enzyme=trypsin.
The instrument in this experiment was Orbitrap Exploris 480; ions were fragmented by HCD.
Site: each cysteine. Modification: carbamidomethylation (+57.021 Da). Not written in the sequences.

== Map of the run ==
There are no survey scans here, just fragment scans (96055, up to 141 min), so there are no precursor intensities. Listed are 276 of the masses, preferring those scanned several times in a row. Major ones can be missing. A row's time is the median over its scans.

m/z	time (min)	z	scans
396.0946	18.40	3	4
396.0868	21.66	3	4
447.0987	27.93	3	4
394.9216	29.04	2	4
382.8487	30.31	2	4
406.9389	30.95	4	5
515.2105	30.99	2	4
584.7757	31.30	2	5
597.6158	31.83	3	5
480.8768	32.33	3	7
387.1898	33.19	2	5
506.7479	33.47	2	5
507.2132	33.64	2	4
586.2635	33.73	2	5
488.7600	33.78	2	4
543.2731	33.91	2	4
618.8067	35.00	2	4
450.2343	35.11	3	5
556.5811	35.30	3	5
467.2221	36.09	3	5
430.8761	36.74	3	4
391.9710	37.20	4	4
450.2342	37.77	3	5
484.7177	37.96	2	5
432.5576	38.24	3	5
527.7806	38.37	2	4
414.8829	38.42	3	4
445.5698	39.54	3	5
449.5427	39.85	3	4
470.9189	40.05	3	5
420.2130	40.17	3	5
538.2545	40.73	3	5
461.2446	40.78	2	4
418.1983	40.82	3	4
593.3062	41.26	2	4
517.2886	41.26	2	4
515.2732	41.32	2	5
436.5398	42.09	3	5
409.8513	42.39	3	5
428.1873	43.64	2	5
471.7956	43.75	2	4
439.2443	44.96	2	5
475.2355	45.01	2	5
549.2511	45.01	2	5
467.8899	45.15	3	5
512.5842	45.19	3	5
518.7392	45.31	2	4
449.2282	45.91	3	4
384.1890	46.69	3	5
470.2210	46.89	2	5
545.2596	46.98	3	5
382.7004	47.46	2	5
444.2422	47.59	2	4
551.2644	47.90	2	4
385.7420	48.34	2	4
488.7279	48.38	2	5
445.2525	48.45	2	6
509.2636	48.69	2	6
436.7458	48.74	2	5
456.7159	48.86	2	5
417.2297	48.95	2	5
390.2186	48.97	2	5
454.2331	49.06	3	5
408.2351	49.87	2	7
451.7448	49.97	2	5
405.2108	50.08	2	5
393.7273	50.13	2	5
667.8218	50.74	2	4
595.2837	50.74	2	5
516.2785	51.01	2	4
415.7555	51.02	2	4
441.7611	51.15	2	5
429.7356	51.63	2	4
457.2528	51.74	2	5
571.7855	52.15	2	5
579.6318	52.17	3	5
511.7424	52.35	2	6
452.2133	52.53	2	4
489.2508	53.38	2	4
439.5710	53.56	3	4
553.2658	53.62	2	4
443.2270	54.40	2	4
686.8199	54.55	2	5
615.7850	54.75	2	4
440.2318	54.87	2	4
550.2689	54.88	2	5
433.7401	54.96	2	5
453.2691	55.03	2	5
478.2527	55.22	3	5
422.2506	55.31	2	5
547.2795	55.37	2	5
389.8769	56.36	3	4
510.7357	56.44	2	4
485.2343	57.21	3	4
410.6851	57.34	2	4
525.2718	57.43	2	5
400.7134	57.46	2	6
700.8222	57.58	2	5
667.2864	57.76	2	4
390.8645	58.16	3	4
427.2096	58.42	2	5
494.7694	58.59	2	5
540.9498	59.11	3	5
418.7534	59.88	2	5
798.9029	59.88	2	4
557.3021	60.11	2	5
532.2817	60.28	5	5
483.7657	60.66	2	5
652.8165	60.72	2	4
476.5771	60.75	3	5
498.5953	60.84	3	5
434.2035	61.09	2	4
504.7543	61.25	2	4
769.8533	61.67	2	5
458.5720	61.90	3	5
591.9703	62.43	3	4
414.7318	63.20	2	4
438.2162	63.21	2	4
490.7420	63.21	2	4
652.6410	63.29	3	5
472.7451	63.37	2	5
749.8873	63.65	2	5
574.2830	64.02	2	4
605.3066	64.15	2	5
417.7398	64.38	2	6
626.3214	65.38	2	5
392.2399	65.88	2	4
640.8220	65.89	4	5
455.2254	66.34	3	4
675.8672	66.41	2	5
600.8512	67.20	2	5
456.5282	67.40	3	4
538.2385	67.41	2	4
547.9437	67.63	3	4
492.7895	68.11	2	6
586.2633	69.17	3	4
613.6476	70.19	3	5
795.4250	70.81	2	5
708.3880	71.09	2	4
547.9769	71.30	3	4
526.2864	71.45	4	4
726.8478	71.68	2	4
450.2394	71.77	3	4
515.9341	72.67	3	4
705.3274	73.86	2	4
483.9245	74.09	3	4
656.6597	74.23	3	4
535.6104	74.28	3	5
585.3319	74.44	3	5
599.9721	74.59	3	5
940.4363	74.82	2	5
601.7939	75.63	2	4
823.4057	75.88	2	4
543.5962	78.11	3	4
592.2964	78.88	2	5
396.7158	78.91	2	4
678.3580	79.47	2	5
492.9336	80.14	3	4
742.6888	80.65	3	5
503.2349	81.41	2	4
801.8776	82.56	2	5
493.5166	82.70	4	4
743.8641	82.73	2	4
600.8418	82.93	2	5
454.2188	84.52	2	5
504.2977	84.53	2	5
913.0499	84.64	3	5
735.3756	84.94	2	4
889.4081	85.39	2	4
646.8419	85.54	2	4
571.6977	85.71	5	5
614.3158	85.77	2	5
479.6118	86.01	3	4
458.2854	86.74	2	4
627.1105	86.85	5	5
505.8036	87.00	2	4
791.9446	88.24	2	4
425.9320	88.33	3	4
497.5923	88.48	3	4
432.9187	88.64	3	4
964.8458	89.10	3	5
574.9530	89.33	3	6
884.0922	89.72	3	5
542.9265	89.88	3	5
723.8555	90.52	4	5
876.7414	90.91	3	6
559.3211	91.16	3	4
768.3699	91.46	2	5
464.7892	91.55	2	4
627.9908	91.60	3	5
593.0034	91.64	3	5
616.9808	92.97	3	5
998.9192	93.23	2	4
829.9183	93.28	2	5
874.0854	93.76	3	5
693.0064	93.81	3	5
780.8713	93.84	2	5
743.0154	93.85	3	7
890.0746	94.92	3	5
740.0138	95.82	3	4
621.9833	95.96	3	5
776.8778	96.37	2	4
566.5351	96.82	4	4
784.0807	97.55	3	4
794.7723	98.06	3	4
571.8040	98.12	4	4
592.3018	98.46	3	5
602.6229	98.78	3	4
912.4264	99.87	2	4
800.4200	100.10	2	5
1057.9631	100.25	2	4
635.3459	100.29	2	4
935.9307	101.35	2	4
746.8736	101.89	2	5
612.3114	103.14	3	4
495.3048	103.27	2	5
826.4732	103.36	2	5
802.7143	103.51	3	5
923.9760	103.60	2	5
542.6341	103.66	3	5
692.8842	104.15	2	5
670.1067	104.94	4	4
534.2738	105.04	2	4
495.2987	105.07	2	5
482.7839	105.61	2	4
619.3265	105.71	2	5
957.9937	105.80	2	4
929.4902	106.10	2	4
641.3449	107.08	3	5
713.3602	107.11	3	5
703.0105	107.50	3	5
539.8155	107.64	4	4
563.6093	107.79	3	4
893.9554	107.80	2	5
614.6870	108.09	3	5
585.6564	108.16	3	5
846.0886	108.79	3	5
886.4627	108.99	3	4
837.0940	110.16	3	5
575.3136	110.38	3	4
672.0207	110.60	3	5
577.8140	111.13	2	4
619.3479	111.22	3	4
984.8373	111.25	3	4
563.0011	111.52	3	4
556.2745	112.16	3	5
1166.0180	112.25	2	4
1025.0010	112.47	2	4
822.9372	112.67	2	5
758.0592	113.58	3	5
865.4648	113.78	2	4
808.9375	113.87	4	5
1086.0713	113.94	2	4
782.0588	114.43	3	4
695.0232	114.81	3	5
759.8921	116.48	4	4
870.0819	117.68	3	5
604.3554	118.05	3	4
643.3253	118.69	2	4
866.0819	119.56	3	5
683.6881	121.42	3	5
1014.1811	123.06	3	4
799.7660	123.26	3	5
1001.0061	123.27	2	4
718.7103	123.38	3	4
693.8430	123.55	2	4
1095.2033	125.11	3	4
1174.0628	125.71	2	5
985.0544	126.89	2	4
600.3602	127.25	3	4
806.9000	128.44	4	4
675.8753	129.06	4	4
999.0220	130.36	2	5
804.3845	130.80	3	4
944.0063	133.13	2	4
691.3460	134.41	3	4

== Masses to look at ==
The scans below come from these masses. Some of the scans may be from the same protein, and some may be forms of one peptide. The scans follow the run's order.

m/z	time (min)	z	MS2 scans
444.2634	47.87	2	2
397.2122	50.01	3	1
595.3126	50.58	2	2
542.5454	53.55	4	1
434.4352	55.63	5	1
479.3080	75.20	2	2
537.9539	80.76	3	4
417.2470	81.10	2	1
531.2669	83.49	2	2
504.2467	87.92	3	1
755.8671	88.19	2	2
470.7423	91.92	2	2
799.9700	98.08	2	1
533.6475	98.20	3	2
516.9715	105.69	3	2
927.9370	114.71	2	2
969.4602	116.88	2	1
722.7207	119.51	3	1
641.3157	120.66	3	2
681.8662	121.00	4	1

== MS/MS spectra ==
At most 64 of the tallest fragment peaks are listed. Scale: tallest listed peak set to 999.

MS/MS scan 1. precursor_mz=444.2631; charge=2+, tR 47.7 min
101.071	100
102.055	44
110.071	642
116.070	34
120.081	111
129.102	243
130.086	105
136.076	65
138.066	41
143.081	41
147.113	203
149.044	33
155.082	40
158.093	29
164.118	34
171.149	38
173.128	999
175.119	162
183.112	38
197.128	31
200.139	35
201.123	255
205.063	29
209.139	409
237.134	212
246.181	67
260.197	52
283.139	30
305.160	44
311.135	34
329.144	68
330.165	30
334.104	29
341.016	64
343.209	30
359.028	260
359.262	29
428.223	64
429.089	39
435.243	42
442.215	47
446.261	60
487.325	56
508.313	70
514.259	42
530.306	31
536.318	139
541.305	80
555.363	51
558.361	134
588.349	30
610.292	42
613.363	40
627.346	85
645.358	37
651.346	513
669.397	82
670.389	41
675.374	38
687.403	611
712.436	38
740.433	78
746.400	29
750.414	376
Fragment ions: y1 147.113, y2 246.181, y3 359.262, y5 487.325, y6 558.361, y7 687.403, b2 201.123, b3 330.165, y1-H2O 129.102, y1-NH3 130.086, y7-H2O 669.397, b2-H2O 183.112, a2 173.128, int. EAGA 329.144, imm(E) 102.055
Top hit: TVEAGAIVK
Estimated confidence: fairly high
Protein: Phenylalanine--tRNA ligase beta subunit (pheT, Q1MMP2, Rhizobium johnstonii)

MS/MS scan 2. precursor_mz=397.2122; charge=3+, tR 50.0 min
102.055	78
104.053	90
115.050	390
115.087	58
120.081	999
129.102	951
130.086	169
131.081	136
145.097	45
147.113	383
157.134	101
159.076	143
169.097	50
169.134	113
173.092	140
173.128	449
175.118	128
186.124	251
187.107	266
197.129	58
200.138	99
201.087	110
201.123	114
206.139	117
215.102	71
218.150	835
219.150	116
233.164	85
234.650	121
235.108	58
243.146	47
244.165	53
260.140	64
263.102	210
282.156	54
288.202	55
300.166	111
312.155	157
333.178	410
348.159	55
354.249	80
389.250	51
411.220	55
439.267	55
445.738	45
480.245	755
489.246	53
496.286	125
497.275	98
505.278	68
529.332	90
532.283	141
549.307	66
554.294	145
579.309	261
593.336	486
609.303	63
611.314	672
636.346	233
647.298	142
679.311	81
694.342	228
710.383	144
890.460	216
Fragment ions: y1 147.113, y2 218.150, y3 333.178, y4 480.245, y5 579.309, y6 694.342, y8 890.460, y8^2 445.738, b2 115.050, b4 300.166, b6 496.286, b7 611.314, b8 710.383, y1-H2O 129.102, y1-NH3 130.086, y2-H2O 200.138, y2-NH3 201.123, b4-H2O 282.156, int. PV-CO 169.134, int. GK 186.124, int. VD-CO 187.107, int. PV 197.129, int. VD 215.102, int. FD-CO 235.108, int. GGK 243.146, int. FD 263.102, int. PVD 312.155, int. PVDV 411.220, imm(F) 120.081
Top hit: GGGKPVDVFDAK
Estimated confidence: high
Protein: Phenylalanine--tRNA ligase beta subunit (pheT, Q1MMP2, Rhizobium johnstonii)

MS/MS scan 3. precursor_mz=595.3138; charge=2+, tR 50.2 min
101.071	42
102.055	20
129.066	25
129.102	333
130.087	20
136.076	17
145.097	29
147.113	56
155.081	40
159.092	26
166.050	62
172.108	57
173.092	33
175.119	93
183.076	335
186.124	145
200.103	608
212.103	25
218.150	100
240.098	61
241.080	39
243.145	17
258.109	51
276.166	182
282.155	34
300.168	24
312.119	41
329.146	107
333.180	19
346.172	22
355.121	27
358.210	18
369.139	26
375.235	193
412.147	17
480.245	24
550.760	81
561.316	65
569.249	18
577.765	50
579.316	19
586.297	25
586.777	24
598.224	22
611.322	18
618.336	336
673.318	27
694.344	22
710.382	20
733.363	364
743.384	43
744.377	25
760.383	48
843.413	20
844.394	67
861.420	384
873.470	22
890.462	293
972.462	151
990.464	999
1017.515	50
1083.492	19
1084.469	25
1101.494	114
The same neutral mass as scan 2, in a different charge state and at about the same time. Recurring here: scan 2's b8, y1, y2, y3, y4, y5, y6 and y8.
Fragment ions: y1 147.113, y2 218.150, y3 333.180, y4 480.245, y5 579.316, y6 694.344, y8 890.462, b4 300.168, b7 611.322, b8 710.382, b10 972.462, y1-H2O 129.102, y1-NH3 130.087, b4-H2O 282.155
Top hit: GGGKPVDVFDAK
Estimated confidence: fairly high
Protein: Phenylalanine--tRNA ligase beta subunit (pheT, Q1MMP2, Rhizobium johnstonii)
Likely also present: AQEQDGWVTR (2+, m/z 595.28): y1 175.119, b2 200.103, y2 276.166, b3 329.146, y3 375.235, y4 561.316, y5 618.336, y6 733.363, y7 861.420, y8 990.464

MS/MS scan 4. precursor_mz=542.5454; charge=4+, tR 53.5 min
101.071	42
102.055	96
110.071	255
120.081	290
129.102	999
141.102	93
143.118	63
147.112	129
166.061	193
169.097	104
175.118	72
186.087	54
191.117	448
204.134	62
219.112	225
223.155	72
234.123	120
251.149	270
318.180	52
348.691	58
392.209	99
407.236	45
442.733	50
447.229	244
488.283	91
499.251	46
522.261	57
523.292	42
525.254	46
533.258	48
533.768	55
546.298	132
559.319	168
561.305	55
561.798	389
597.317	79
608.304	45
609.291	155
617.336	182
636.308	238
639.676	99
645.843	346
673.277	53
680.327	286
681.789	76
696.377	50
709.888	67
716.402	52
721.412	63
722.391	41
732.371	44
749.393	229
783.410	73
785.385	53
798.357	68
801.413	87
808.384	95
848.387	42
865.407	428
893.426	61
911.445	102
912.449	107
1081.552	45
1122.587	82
Fragment ions: y1 147.112, y2 204.134, y3 318.180, y5 488.283, y6 559.319, y7 696.377, y7^2 348.691, y8 783.410, y8^2 392.209, y9 912.449, y11 1122.587, y11^2 561.798, y12^2 597.317, y13^2 645.843, y14^2 709.888, y19^3 639.676, b2 251.149, b4 407.236, b5 522.261, b6 636.308, b7 749.393, b10^2 523.292, b18^3 617.336, y1-H2O 129.102, b7-NH3 732.371, a2 223.155, imm(E) 102.055, imm(H) 110.071
Top hit: IHGVDNIKPAPLESHAAVNGK
Estimated confidence: high
Protein: Phenylalanine--tRNA ligase beta subunit (pheT, Q1MMP2, Rhizobium johnstonii)
Likely also present: EKPQEGEIVAVGSGAR (3+, m/z 542.95): y1 175.118, y5 447.229, y6 546.298, y8 716.402, b7 798.357, b8 911.445, b10 1081.552

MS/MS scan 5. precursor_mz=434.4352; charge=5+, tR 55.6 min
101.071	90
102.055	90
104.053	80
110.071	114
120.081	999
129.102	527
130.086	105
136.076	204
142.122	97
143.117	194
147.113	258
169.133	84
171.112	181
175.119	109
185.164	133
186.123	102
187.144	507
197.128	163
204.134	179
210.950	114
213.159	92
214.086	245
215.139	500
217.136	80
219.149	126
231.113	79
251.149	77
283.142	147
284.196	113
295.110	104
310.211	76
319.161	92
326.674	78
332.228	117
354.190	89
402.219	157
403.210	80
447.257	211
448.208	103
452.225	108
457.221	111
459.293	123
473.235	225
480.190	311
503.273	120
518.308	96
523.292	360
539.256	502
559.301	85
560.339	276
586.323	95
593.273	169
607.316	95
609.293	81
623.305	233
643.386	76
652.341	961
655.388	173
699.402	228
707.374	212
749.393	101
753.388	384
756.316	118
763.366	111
Relative to scan 4, the neutral mass is about 0.99 Da heavier. Recurring here: scan 4's b2, b7, b10^2, y1 and y2. Moved by the same mass: scan 4's y3 to 319.161.
Fragment ions: y1 147.113, y2 204.134, y3 319.161, y9^2 457.221, b2 251.149, b7 749.393, b10^2 523.292, y1-H2O 129.102, y1-NH3 130.086, y2-H2O 186.123, imm(E) 102.055, imm(H) 110.071
Top hit: IHGVDNIKPAPLESHAAVN[Deamidated]GK
Estimated confidence: fairly high
Protein: Phenylalanine--tRNA ligase beta subunit (pheT, Q1MMP2, Rhizobium johnstonii)

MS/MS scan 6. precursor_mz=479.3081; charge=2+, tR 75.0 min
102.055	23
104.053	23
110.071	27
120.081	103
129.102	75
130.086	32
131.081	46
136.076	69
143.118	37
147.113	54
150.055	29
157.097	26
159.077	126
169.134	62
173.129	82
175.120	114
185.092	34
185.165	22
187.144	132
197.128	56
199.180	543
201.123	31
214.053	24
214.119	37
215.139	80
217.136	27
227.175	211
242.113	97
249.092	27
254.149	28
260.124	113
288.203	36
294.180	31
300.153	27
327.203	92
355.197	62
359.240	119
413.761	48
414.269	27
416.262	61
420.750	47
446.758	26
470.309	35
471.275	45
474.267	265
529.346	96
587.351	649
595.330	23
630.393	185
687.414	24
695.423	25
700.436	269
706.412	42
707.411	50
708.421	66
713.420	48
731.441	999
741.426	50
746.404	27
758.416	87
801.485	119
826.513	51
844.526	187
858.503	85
Fragment ions: y1 175.120, y2 288.203, y3 416.262, y4 529.346, y5 630.393, y6 731.441, y7 844.526, b2 227.175, y7-H2O 826.513, y7-H2O^2 413.761, a2 199.180, int. LT-CO 187.144, int. LT-H2O 197.128, int. LT 215.139
Top hit: ILTTLQIR
Estimated confidence: high
Protein: Phenylalanine--tRNA ligase beta subunit (pheT, Q1MMP2, Rhizobium johnstonii)
Likely also present: TGTIIDAIR (2+, m/z 480.28): b2 159.077, b3 260.124, y3 359.240, y4 474.267, y5 587.351, y6 700.436, y7 801.485, y8 858.503

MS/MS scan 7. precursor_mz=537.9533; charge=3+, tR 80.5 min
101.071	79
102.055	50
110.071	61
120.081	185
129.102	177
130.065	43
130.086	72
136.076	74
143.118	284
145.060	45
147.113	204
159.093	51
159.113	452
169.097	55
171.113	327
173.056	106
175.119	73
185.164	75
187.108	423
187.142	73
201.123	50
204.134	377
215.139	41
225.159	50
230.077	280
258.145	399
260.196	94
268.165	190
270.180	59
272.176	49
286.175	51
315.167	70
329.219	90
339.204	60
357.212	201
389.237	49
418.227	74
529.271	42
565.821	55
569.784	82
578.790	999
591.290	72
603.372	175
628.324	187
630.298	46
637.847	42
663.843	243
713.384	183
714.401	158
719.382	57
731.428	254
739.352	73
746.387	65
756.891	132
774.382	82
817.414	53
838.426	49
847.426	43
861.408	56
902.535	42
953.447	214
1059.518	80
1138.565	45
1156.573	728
Fragment ions: y1 147.113, y2 204.134, y4 418.227, y9 1059.518, y10 1156.573, y10^2 578.790, y11^2 628.324, y12^2 663.843, y14^2 756.891, b2 187.108, b3 286.175, b4 357.212, y1-H2O 129.102, y1-NH3 130.086, y10-H2O 1138.565, y10-H2O^2 569.784, b2-H2O 169.097, b3-H2O 268.165, b4-H2O 339.204, a2 159.113, a4 329.219, int. VA-CO 143.118, int. DG-CO 145.060, int. VA 171.113, int. DG 173.056, int. SVA 258.145, int. VAV 270.180, int. PSWRPD 739.352, imm(W) 159.093
Top hit: VSVAVPSWRPDVDGK
Estimated confidence: high
Protein: Phenylalanine--tRNA ligase beta subunit (pheT, Q1MMP2, Rhizobium johnstonii)

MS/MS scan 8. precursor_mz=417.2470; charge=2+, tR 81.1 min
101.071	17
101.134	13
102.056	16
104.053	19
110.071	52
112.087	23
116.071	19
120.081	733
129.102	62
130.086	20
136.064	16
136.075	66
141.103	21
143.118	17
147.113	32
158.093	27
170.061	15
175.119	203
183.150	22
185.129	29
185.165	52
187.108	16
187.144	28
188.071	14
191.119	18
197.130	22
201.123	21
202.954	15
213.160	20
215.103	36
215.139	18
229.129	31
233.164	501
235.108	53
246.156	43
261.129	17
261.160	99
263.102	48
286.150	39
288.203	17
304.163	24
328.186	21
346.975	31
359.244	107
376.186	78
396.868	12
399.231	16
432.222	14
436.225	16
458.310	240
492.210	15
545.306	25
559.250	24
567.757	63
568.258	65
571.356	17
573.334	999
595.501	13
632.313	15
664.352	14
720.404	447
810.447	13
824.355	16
Fragment ions: y1 175.119, y2 246.156, y3 359.244, y4 458.310, y5 573.334, y6 720.404, b2 261.160, b3 376.186, y1-NH3 158.093, y2-NH3 229.129, a2 233.164, int. IA 185.129, int. VI-CO 185.165, int. DV-CO 187.108, int. VI 213.160, int. DV 215.103, int. FD-CO 235.108, int. FD 263.102, int. DVI 328.186, imm(R-NH3) 112.087, imm(F) 120.081
Top hit: LFDVIAR
Estimated confidence: fairly high
Protein: Aspartate racemase (asr, Q1MEC3, Rhizobium johnstonii)

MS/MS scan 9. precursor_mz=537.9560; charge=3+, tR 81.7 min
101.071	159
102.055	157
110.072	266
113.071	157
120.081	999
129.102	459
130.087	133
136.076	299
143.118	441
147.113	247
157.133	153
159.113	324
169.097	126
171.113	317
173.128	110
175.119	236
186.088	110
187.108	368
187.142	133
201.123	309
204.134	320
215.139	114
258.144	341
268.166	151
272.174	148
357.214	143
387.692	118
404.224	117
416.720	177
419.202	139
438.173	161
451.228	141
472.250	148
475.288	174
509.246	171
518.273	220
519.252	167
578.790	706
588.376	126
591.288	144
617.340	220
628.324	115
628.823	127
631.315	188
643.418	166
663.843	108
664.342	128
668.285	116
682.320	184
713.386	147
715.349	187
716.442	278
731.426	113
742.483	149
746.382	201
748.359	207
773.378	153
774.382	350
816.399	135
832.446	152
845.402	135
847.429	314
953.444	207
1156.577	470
The same precursor as scan 7. The peaks in common include that scan's b2, b4, y1, y2, y10, y10^2, y11^2 and y12^2.
Fragment ions: y1 147.113, y2 204.134, y10 1156.577, y10^2 578.790, y11^2 628.324, y12^2 663.843, b2 187.108, b4 357.214, y1-H2O 129.102, y1-NH3 130.087, b2-H2O 169.097, b3-H2O 268.166, a2 159.113, int. SVA 258.144, y11^2 iso1 628.823, y12^2 iso1 664.342
Top hit: VSVAVPSWRPDVDGK
Estimated confidence: fairly high
Protein: Phenylalanine--tRNA ligase beta subunit (pheT, Q1MMP2, Rhizobium johnstonii)

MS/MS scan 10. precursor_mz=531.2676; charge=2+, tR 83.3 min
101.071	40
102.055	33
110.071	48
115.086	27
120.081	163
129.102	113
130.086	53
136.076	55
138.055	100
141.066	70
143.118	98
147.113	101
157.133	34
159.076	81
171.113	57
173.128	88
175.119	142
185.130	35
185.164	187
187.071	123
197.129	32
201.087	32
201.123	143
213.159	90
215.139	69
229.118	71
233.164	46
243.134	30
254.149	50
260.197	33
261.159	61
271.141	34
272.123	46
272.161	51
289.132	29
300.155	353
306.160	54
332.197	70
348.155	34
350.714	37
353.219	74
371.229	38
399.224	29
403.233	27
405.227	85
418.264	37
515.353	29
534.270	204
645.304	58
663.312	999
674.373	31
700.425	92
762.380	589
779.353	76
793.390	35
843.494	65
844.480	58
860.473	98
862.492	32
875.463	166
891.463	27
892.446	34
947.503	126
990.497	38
Fragment ions: y1 175.119, y2 306.160, y3 405.227, y4 534.270, y5 663.312, y6 762.380, y7 875.463, y8 990.497, b2 187.071, b3 300.155, b4 399.224, y2-NH3 289.132, y5-H2O 645.304, a2 159.076, a3 272.161, a4 371.229, int. LV-CO 185.164, int. DL-CO 201.123, int. LV 213.159, int. DL 229.118, imm(E) 102.055
Top hit: ADLVEEVMR
Estimated confidence: high
Protein: Phenylalanine--tRNA ligase beta subunit (pheT, Q1MMP2, Rhizobium johnstonii)

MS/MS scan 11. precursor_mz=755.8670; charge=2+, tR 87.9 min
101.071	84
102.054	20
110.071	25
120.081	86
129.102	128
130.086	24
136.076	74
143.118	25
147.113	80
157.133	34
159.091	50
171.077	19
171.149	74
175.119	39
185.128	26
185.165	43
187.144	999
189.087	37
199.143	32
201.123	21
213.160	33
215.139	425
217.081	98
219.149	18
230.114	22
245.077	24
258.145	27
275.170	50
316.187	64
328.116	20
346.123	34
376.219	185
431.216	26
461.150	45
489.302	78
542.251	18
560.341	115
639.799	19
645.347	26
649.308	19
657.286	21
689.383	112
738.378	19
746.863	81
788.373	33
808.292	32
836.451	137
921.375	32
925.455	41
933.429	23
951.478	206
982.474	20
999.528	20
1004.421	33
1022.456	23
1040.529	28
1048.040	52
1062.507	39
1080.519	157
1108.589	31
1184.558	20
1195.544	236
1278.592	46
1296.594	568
Fragment ions: y1 147.113, y2 275.170, y3 376.219, y4 489.302, y5 560.341, y6 689.383, y7 836.451, y8 951.478, y9 1080.519, y10 1195.544, y11 1296.594, b2 215.139, b3 316.187, b4 431.216, y1-H2O 129.102, y1-NH3 130.086, y2-NH3 258.145, y9-H2O 1062.507, y11-H2O 1278.592, y11-H2O^2 639.799, b9-H2O 1004.421, a2 187.144, prec-H2O^2 746.863, int. AL-CO 157.133, int. AL 185.128, int. TD-CO 189.087, int. TD 217.081, int. TQ 230.114, int. DE 245.077, int. TDE-H2O 328.116, int. TDE 346.123, int. TDED 461.150, imm(Q) 101.071, imm(E) 102.054, imm(F) 120.081
Top hit: TLTDEDFEALTQK
Estimated confidence: high
Protein: Phenylalanine--tRNA ligase beta subunit (pheT, Q1MMP2, Rhizobium johnstonii)

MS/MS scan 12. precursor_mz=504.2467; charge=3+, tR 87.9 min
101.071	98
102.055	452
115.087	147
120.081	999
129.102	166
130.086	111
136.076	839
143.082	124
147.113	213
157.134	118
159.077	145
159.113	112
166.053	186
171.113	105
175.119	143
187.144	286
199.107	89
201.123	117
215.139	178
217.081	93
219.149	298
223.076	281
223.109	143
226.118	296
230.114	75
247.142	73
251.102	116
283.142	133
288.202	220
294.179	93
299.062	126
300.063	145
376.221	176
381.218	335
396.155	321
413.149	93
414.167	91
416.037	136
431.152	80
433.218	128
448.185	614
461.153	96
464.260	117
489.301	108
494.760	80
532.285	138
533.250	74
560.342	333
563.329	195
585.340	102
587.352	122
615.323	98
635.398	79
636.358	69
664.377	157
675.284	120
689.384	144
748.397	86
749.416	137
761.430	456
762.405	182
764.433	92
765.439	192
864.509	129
Same neutral mass as scan 11, in a different charge state and at about the same time. Recurring here: scan 11's b2, y1, y3, y4, y5 and y6.
Fragment ions: y1 147.113, y3 376.221, y4 489.301, y5 560.342, y6 689.384, b2 215.139, b6 675.284, y1-H2O 129.102, y1-NH3 130.086, a2 187.144, int. TDED 461.153, imm(Q) 101.071, imm(E) 102.055, imm(F) 120.081
Top hit: TLTDEDFEALTQK
Estimated confidence: high
Protein: Phenylalanine--tRNA ligase beta subunit (pheT, Q1MMP2, Rhizobium johnstonii)

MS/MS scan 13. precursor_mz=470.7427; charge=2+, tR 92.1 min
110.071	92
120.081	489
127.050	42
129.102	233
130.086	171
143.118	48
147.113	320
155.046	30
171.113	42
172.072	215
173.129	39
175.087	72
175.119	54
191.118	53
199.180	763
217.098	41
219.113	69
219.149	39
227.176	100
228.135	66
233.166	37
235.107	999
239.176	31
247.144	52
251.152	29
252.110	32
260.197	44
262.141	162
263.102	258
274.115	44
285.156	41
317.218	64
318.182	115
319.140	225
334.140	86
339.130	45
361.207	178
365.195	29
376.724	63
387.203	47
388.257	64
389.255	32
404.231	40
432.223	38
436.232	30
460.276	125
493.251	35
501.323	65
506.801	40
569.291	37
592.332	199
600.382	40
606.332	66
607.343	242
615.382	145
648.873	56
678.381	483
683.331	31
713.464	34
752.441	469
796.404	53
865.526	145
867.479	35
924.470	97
Fragment ions: y1 147.113, y2 262.141, y3 361.207, y4 460.276, y5 607.343, y6 678.381, b2 263.102, b3 334.140, y1-H2O 129.102, y1-NH3 130.086, a2 235.107, int. FA-CO 191.118, int. FA 219.113, int. FV-CO 219.149, int. FV 247.144, int. AFV 318.182, imm(F) 120.081
Top hit: DFAFVVDK
Estimated confidence: high
Protein: Phenylalanine--tRNA ligase beta subunit (pheT, Q1MMP2, Rhizobium johnstonii)
Likely also present: LIGNFIHNIAGIK (3+, m/z 470.61): b2 227.176, y2 260.197, y3 317.218, y4 388.257, y6 615.382, y7 752.441, y8 865.526

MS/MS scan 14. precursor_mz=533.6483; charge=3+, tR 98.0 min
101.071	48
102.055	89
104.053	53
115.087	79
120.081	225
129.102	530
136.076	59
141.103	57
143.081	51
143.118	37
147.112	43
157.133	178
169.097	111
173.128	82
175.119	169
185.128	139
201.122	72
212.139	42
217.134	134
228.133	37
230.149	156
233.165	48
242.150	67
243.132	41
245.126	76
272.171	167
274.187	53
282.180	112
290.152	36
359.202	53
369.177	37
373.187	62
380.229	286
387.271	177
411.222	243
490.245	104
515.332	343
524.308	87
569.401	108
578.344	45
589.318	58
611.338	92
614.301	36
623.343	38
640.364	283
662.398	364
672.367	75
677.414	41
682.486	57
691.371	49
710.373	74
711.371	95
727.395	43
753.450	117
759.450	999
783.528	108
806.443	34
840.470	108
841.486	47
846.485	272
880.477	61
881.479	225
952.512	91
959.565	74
Fragment ions: y1 175.119, y2 274.187, y3 387.271, y4 515.332, y5 662.398, y6 759.450, y6^2 380.229, y7 846.485, y8 959.565, b2 230.149, b6 640.364, b7 753.450, b2-H2O 212.139, b6-NH3 623.343, int. PA-CO 141.103, int. AL-CO 157.133, int. PA 169.097, int. LS-CO 173.128, int. AL 185.128, int. LS 201.122, int. PF-CO 217.134, int. QL 242.150, int. LE 243.132, int. PF 245.126, int. PAL 282.180, int. PFQ 373.187, int. PALE 411.222, int. PALEL 524.308, int. PALELS 611.338, imm(Q) 101.071, imm(E) 102.055, imm(F) 120.081
Top hit: TKPALELSPFQLVR
Estimated confidence: high
Protein: Phenylalanine--tRNA ligase beta subunit (pheT, Q1MMP2, Rhizobium johnstonii)

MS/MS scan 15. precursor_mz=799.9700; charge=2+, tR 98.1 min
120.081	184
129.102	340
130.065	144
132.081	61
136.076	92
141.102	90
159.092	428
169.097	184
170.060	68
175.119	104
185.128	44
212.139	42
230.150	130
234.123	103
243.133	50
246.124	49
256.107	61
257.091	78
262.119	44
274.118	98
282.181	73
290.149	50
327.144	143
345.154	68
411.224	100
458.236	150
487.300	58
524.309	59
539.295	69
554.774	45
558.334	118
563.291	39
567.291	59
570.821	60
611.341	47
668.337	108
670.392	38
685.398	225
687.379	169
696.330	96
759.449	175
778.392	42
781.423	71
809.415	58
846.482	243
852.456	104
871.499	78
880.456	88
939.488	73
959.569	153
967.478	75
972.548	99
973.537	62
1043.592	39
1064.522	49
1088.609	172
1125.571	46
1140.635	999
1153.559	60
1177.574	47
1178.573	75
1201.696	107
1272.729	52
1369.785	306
The same neutral mass as scan 14, in a different charge state and at about the same time. Recurring here: scan 14's b2, y1, y6, y7 and y8.
Fragment ions: y1 175.119, y6 759.449, y7 846.482, y8 959.569, y9 1088.609, y10 1201.696, y11 1272.729, y12 1369.785, y12^2 685.398, b2 230.150, b2-H2O 212.139, int. PAL 282.181, int. PALE 411.224, int. PALEL 524.309, int. PALELS 611.341, imm(F) 120.081
Top hit: TKPALELSPFQLVR
Estimated confidence: high
Protein: Phenylalanine--tRNA ligase beta subunit (pheT, Q1MMP2, Rhizobium johnstonii)

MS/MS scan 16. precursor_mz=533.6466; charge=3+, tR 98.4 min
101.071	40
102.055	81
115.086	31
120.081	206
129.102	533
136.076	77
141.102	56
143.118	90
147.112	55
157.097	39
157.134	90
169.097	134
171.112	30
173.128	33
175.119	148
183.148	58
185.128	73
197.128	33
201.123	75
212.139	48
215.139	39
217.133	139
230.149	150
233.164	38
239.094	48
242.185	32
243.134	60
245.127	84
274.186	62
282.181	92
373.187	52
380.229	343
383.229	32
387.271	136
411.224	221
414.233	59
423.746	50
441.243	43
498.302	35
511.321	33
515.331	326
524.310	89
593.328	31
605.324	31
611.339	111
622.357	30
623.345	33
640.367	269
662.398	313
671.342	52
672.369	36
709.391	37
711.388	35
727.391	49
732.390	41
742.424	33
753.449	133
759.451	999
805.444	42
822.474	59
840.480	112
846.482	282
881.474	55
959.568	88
Same precursor as scan 14 and at about the same time. Shared peaks include scan 14's y2, y3, y4, y5, y6, y6^2, y7 and y8.
Fragment ions: y1 175.119, y2 274.186, y3 387.271, y4 515.331, y5 662.398, y6 759.451, y6^2 380.229, y7 846.482, y7^2 423.746, y8 959.568, b2 230.149, b5 511.321, b6 640.367, b7 753.449, b8 840.480, y4-NH3 498.302, y6-NH3 742.424, b2-H2O 212.139, b6-H2O 622.357, b6-NH3 623.345, b8-H2O 822.474, int. PA-CO 141.102, int. AL-CO 157.134, int. PA 169.097, int. LS-CO 173.128, int. AL 185.128, int. LS 201.123, int. LE-CO 215.139, int. PF-CO 217.133, int. LE 243.134, int. PF 245.127, int. PAL 282.181, int. PFQ 373.187, int. PALE 411.224, int. PALEL 524.310, int. PALELS 611.339, imm(Q) 101.071, imm(E) 102.055, imm(F) 120.081
Top hit: TKPALELSPFQLVR
Estimated confidence: high
Protein: Phenylalanine--tRNA ligase beta subunit (pheT, Q1MMP2, Rhizobium johnstonii)

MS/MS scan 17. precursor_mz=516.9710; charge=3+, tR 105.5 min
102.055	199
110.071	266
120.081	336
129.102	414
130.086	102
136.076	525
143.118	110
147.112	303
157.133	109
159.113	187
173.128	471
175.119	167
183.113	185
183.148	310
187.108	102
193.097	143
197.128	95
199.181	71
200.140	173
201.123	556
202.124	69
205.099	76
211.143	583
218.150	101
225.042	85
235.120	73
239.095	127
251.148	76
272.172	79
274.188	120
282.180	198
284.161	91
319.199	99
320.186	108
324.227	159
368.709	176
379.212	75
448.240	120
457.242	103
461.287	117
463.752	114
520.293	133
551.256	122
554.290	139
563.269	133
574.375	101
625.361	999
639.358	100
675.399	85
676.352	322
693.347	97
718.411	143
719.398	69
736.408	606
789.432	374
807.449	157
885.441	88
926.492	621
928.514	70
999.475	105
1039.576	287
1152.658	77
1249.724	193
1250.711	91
Fragment ions: y1 147.112, y2 218.150, y3 319.199, y4 448.240, y5 563.269, y6 676.352, y7 789.432, y8 926.492, y8^2 463.752, y9 1039.576, y9^2 520.293, y10 1152.658, y11 1249.724, y11^2 625.361, y13^2 718.411, b2 201.123, y1-H2O 129.102, y1-NH3 130.086, b2-H2O 183.113, b3-H2O 282.180, a2 173.128, int. SV-CO 159.113, int. PL-CO 183.148, int. SV 187.108, int. VP 197.128, int. PL 211.143, int. IH 251.148, int. SVP 284.161, int. PLI 324.227, int. PLIH 461.287, int. PLIHI 574.375, imm(E) 102.055, imm(H) 110.071, b2 iso1 202.124
Top hit: ISVPLIHIIDETAK
Estimated confidence: high
Protein: Aspartate racemase (asr, Q1MEC3, Rhizobium johnstonii)
Likely also present: AKQEPLTVFHSALENIAPHVEVR (5+, m/z 517.88): y1 175.119, b2 200.140, y2 274.188, b4 457.242, b5 554.290, y5 639.358, y6 736.408, y7 807.449

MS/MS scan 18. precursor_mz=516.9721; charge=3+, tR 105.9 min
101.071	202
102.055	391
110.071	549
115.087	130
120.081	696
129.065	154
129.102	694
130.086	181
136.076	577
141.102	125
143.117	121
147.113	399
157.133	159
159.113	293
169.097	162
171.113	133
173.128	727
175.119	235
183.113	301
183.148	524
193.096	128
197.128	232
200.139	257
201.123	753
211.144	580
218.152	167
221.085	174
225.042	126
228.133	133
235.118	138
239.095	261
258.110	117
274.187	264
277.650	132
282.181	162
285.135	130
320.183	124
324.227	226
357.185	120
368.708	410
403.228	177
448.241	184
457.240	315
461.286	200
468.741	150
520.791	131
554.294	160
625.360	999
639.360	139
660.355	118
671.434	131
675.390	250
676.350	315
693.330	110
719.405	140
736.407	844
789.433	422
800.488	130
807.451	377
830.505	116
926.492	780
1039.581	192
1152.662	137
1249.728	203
Same precursor as scan 17 and at about the same time. The peaks in common include scan 17's y4, y6, y7, y8, y9, y10, y11 and y11^2.
Fragment ions: y1 147.113, y2 218.152, y4 448.241, y6 676.350, y7 789.433, y8 926.492, y9 1039.581, y10 1152.662, y11 1249.728, y11^2 625.360, b2 201.123, y1-H2O 129.102, y1-NH3 130.086, b2-H2O 183.113, b3-H2O 282.181, a2 173.128, int. PLI 324.227, int. PLIH 461.286, imm(E) 102.055, imm(H) 110.071
Top hit: ISVPLIHIIDETAK
Estimated confidence: high
Protein: Aspartate racemase (asr, Q1MEC3, Rhizobium johnstonii)
Likely also present: AKQEPLTVFHSALENIAPHVEVR (5+, m/z 517.88): y1 175.119, b2 200.139, y2 274.187, y3 403.228, b4 457.240, b5 554.294, y5 639.360, y6 736.407, y7 807.451

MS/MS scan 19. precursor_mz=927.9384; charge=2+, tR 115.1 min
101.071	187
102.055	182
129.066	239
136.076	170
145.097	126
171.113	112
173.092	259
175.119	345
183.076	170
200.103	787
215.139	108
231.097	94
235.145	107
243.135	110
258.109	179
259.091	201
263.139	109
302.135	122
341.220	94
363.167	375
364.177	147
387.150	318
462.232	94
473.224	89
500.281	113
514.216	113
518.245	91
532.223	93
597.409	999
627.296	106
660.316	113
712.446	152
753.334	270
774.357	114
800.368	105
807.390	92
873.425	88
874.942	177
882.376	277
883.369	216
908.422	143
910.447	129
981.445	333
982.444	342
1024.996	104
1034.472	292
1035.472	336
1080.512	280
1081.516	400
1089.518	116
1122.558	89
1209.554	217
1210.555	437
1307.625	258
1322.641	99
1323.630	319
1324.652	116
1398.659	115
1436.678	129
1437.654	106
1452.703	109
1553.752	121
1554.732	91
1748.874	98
Fragment ions: -
Top hit: no confident match
Some peaks fit a peptide that may have been co-isolated: TAETELEVVEGMQFDR (2+, m/z 927.43): b2 173.092, y1 175.119, b3 302.135, b5 532.223, y6 753.334, b7 774.357, b8 873.425, y7 882.376, y8 981.445, y9 1080.512, y10 1209.554, y11 1322.641

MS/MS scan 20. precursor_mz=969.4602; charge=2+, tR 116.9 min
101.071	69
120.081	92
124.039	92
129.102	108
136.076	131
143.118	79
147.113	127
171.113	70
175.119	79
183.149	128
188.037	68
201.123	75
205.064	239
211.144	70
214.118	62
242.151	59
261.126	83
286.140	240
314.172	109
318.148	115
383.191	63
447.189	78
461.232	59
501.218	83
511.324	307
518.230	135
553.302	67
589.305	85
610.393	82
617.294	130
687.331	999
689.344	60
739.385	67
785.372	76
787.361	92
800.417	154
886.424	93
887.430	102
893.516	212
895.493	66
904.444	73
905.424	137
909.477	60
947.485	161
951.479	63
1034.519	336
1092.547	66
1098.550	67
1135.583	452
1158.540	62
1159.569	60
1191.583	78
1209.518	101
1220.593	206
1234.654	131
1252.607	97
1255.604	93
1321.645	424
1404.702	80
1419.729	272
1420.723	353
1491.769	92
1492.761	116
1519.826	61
Fragment ions: y1 147.113, y4 461.232, y6 687.331, y7 800.417, y8 947.485, y9 1034.519, y10 1220.593, y11 1321.645, y12 1420.723, y13 1491.769, b2 205.064, b3 318.148, b4 447.189, b5 518.230, b6 617.294, y1-H2O 129.102, y2-NH3 201.123, b4-CH4SO 383.191, b6-CH4SO 553.302, b8-H2O 886.424, a6 589.305, int. AV-CO 143.118, int. AV 171.113, int. IP-CO 183.149, int. IP 211.144, int. M[Oxidation]L 261.126, int. LEA 314.172, imm(Q) 101.071, imm(F) 120.081, b8-H2O iso1 887.430, y13 iso1 1492.761
Top hit: GM[Oxidation]LEAVTWSFIPEDQAK
Estimated confidence: fairly high
Protein: Phenylalanine--tRNA ligase beta subunit (pheT, Q1MMP2, Rhizobium johnstonii)

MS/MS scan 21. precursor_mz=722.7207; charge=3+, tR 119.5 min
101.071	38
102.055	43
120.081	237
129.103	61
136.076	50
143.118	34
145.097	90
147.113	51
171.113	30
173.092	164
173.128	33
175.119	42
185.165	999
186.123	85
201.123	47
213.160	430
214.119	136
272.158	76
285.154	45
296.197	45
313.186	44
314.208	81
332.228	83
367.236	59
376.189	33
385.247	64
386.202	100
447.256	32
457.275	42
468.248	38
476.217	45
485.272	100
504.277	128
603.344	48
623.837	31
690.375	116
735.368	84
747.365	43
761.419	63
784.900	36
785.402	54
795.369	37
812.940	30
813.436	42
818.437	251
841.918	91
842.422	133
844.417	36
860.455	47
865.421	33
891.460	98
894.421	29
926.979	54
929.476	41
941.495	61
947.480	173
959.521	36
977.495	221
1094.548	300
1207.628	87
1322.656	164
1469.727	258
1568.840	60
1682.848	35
Fragment ions: y1 147.113, y3 332.228, y4 447.256, y5 504.277, y6 603.344, y7 690.375, y8 761.419, y9 818.437, y10 947.480, y11 1094.548, y12 1207.628, y13 1322.656, y14 1469.727, y14^2 735.368, y15^2 784.900, y16 1682.848, y16^2 841.918, y17^2 891.460, y18^2 926.979, y19^2 977.495, b2 213.160, b3 314.208, b4 385.247, b9 959.521, y1-H2O 129.103, y10-H2O 929.476, b3-H2O 296.197, b4-H2O 367.236, b9-H2O 941.495, a2 185.165, int. AV-CO 143.118, int. TA-CO 145.097, int. AV 171.113, int. TA 173.092, int. VT-CO 173.128, int. GK 186.123, int. VT 201.123, int. VN 214.119, int. VTA 272.158, int. AVN 285.154, int. VNV 313.186, int. FDI 376.189, int. TAVN 386.202, int. NVFD 476.217, imm(E) 102.055, imm(F) 120.081, y15^2 iso1 785.402, y16^2 iso1 842.422
Top hit: LVTAVNVFDIFEGASVGDGKK
Estimated confidence: high
Protein: Phenylalanine--tRNA ligase beta subunit (pheT, Q1MMP2, Rhizobium johnstonii)

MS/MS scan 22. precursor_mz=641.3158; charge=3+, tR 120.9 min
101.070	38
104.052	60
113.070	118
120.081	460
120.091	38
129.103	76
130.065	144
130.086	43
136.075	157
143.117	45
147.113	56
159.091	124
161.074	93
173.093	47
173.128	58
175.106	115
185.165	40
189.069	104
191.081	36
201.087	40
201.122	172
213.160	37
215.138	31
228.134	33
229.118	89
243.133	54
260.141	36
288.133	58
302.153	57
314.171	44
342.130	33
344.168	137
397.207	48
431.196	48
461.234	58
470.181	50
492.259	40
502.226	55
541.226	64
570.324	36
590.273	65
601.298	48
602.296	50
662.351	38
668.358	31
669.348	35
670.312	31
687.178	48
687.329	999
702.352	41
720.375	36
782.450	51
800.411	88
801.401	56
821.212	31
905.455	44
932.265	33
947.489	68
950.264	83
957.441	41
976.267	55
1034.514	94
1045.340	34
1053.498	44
Compared with scan 20, the neutral mass is about 15.98 Da lighter. Recurring here: that scan's y1, y4, y6, y7, y8 and y9.
Fragment ions: y1 147.113, y4 461.234, y5 590.273, y6 687.329, y6^2 344.168, y7 800.411, y8 947.489, y9 1034.514, b2 189.069, b3 302.153, b4 431.196, b5 502.226, b6 601.298, b7 702.352, y1-H2O 129.103, y1-NH3 130.086, y2-NH3 201.122, y6-NH3 670.312, b9-H2O 957.441, a2 161.074, int. EA-CO 173.093, int. EA 201.087, int. LE-CO 215.138, int. LE 243.133, int. TW-CO 260.141, int. TW 288.133, int. LEA 314.171, int. PED 342.130, int. PEDQA 541.226, imm(Q) 101.070, imm(M) 104.052, imm(F) 120.081, imm(W) 159.091
Top hit: GMLEAVTWSFIPEDQAK
Estimated confidence: high
Protein: Phenylalanine--tRNA ligase beta subunit (pheT, Q1MMP2, Rhizobium johnstonii)

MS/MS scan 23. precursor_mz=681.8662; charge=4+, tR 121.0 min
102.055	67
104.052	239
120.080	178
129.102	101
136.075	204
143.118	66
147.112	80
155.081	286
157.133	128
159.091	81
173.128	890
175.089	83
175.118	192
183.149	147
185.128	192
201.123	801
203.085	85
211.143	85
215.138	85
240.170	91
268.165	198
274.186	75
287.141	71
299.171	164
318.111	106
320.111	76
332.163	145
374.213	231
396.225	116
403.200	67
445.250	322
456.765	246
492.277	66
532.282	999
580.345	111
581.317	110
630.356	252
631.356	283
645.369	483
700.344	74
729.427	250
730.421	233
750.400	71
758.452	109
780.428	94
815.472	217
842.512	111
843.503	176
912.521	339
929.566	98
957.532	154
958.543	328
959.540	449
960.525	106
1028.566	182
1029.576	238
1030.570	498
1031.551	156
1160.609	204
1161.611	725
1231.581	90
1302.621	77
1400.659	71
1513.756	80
Fragment ions: y1 175.118, y3 374.213, y4 445.250, y5 532.282, y6 645.369, y7 758.452, y8 815.472, y9 912.521, y9^2 456.765, b2 185.128, b3 299.171, b4 396.225, b6 580.345, b8 780.428, b13 1400.659, b5-NH3 492.277, a2 157.133, int. LPG 268.165, imm(E) 102.055, imm(M) 104.052
Top hit: LANPIAAEMSDMRPSLLPGLLSAAQR selected as M+2
Estimated confidence: high
Protein: Phenylalanine--tRNA ligase beta subunit (pheT, Q1MMP2, Rhizobium johnstonii)

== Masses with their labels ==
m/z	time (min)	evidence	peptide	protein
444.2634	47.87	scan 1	TVEAGAIVK	pheT
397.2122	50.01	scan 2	GGGKPVDVFDAK	pheT
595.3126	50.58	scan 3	GGGKPVDVFDAK	pheT
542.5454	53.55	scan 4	IHGVDNIKPAPLESHAAVNGK	pheT
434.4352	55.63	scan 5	IHGVDNIKPAPLESHAAVN[Deamidated]GK	pheT
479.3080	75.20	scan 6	ILTTLQIR	pheT
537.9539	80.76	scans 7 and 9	VSVAVPSWRPDVDGK	pheT
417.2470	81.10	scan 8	LFDVIAR	asr
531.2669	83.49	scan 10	ADLVEEVMR	pheT
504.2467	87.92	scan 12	TLTDEDFEALTQK	pheT
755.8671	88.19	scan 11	TLTDEDFEALTQK	pheT
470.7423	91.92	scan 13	DFAFVVDK	pheT
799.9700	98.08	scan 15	TKPALELSPFQLVR	pheT
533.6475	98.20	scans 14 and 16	TKPALELSPFQLVR	pheT
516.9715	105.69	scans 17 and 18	ISVPLIHIIDETAK	asr
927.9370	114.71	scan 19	unlabelled	-
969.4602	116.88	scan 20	GM[Oxidation]LEAVTWSFIPEDQAK	pheT
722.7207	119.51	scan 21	LVTAVNVFDIFEGASVGDGKK	pheT
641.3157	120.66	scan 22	GMLEAVTWSFIPEDQAK	pheT
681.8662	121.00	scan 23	LANPIAAEMSDMRPSLLPGLLSAAQR selected as M+2	pheT

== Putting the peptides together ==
- Scans 1, 2, 3, 4, 5, 6, 7, 9, 10, 11, 12, 13, 14, 15, 16, 20, 21, 22 and 23: 12 peptides of Phenylalanine--tRNA ligase beta subunit (pheT, Q1MMP2, Rhizobium johnstonii). These scans cover residues 443-495, 507-523, 534-559, 612-623, 706-719, 721-737, 746-766 and 780-792 of its 807 residues.
- Scans 8, 17 and 18: 2 peptides of Aspartate racemase (asr, Q1MEC3, Rhizobium johnstonii). These scans cover residues 97-110 and 177-183 of its 239 residues.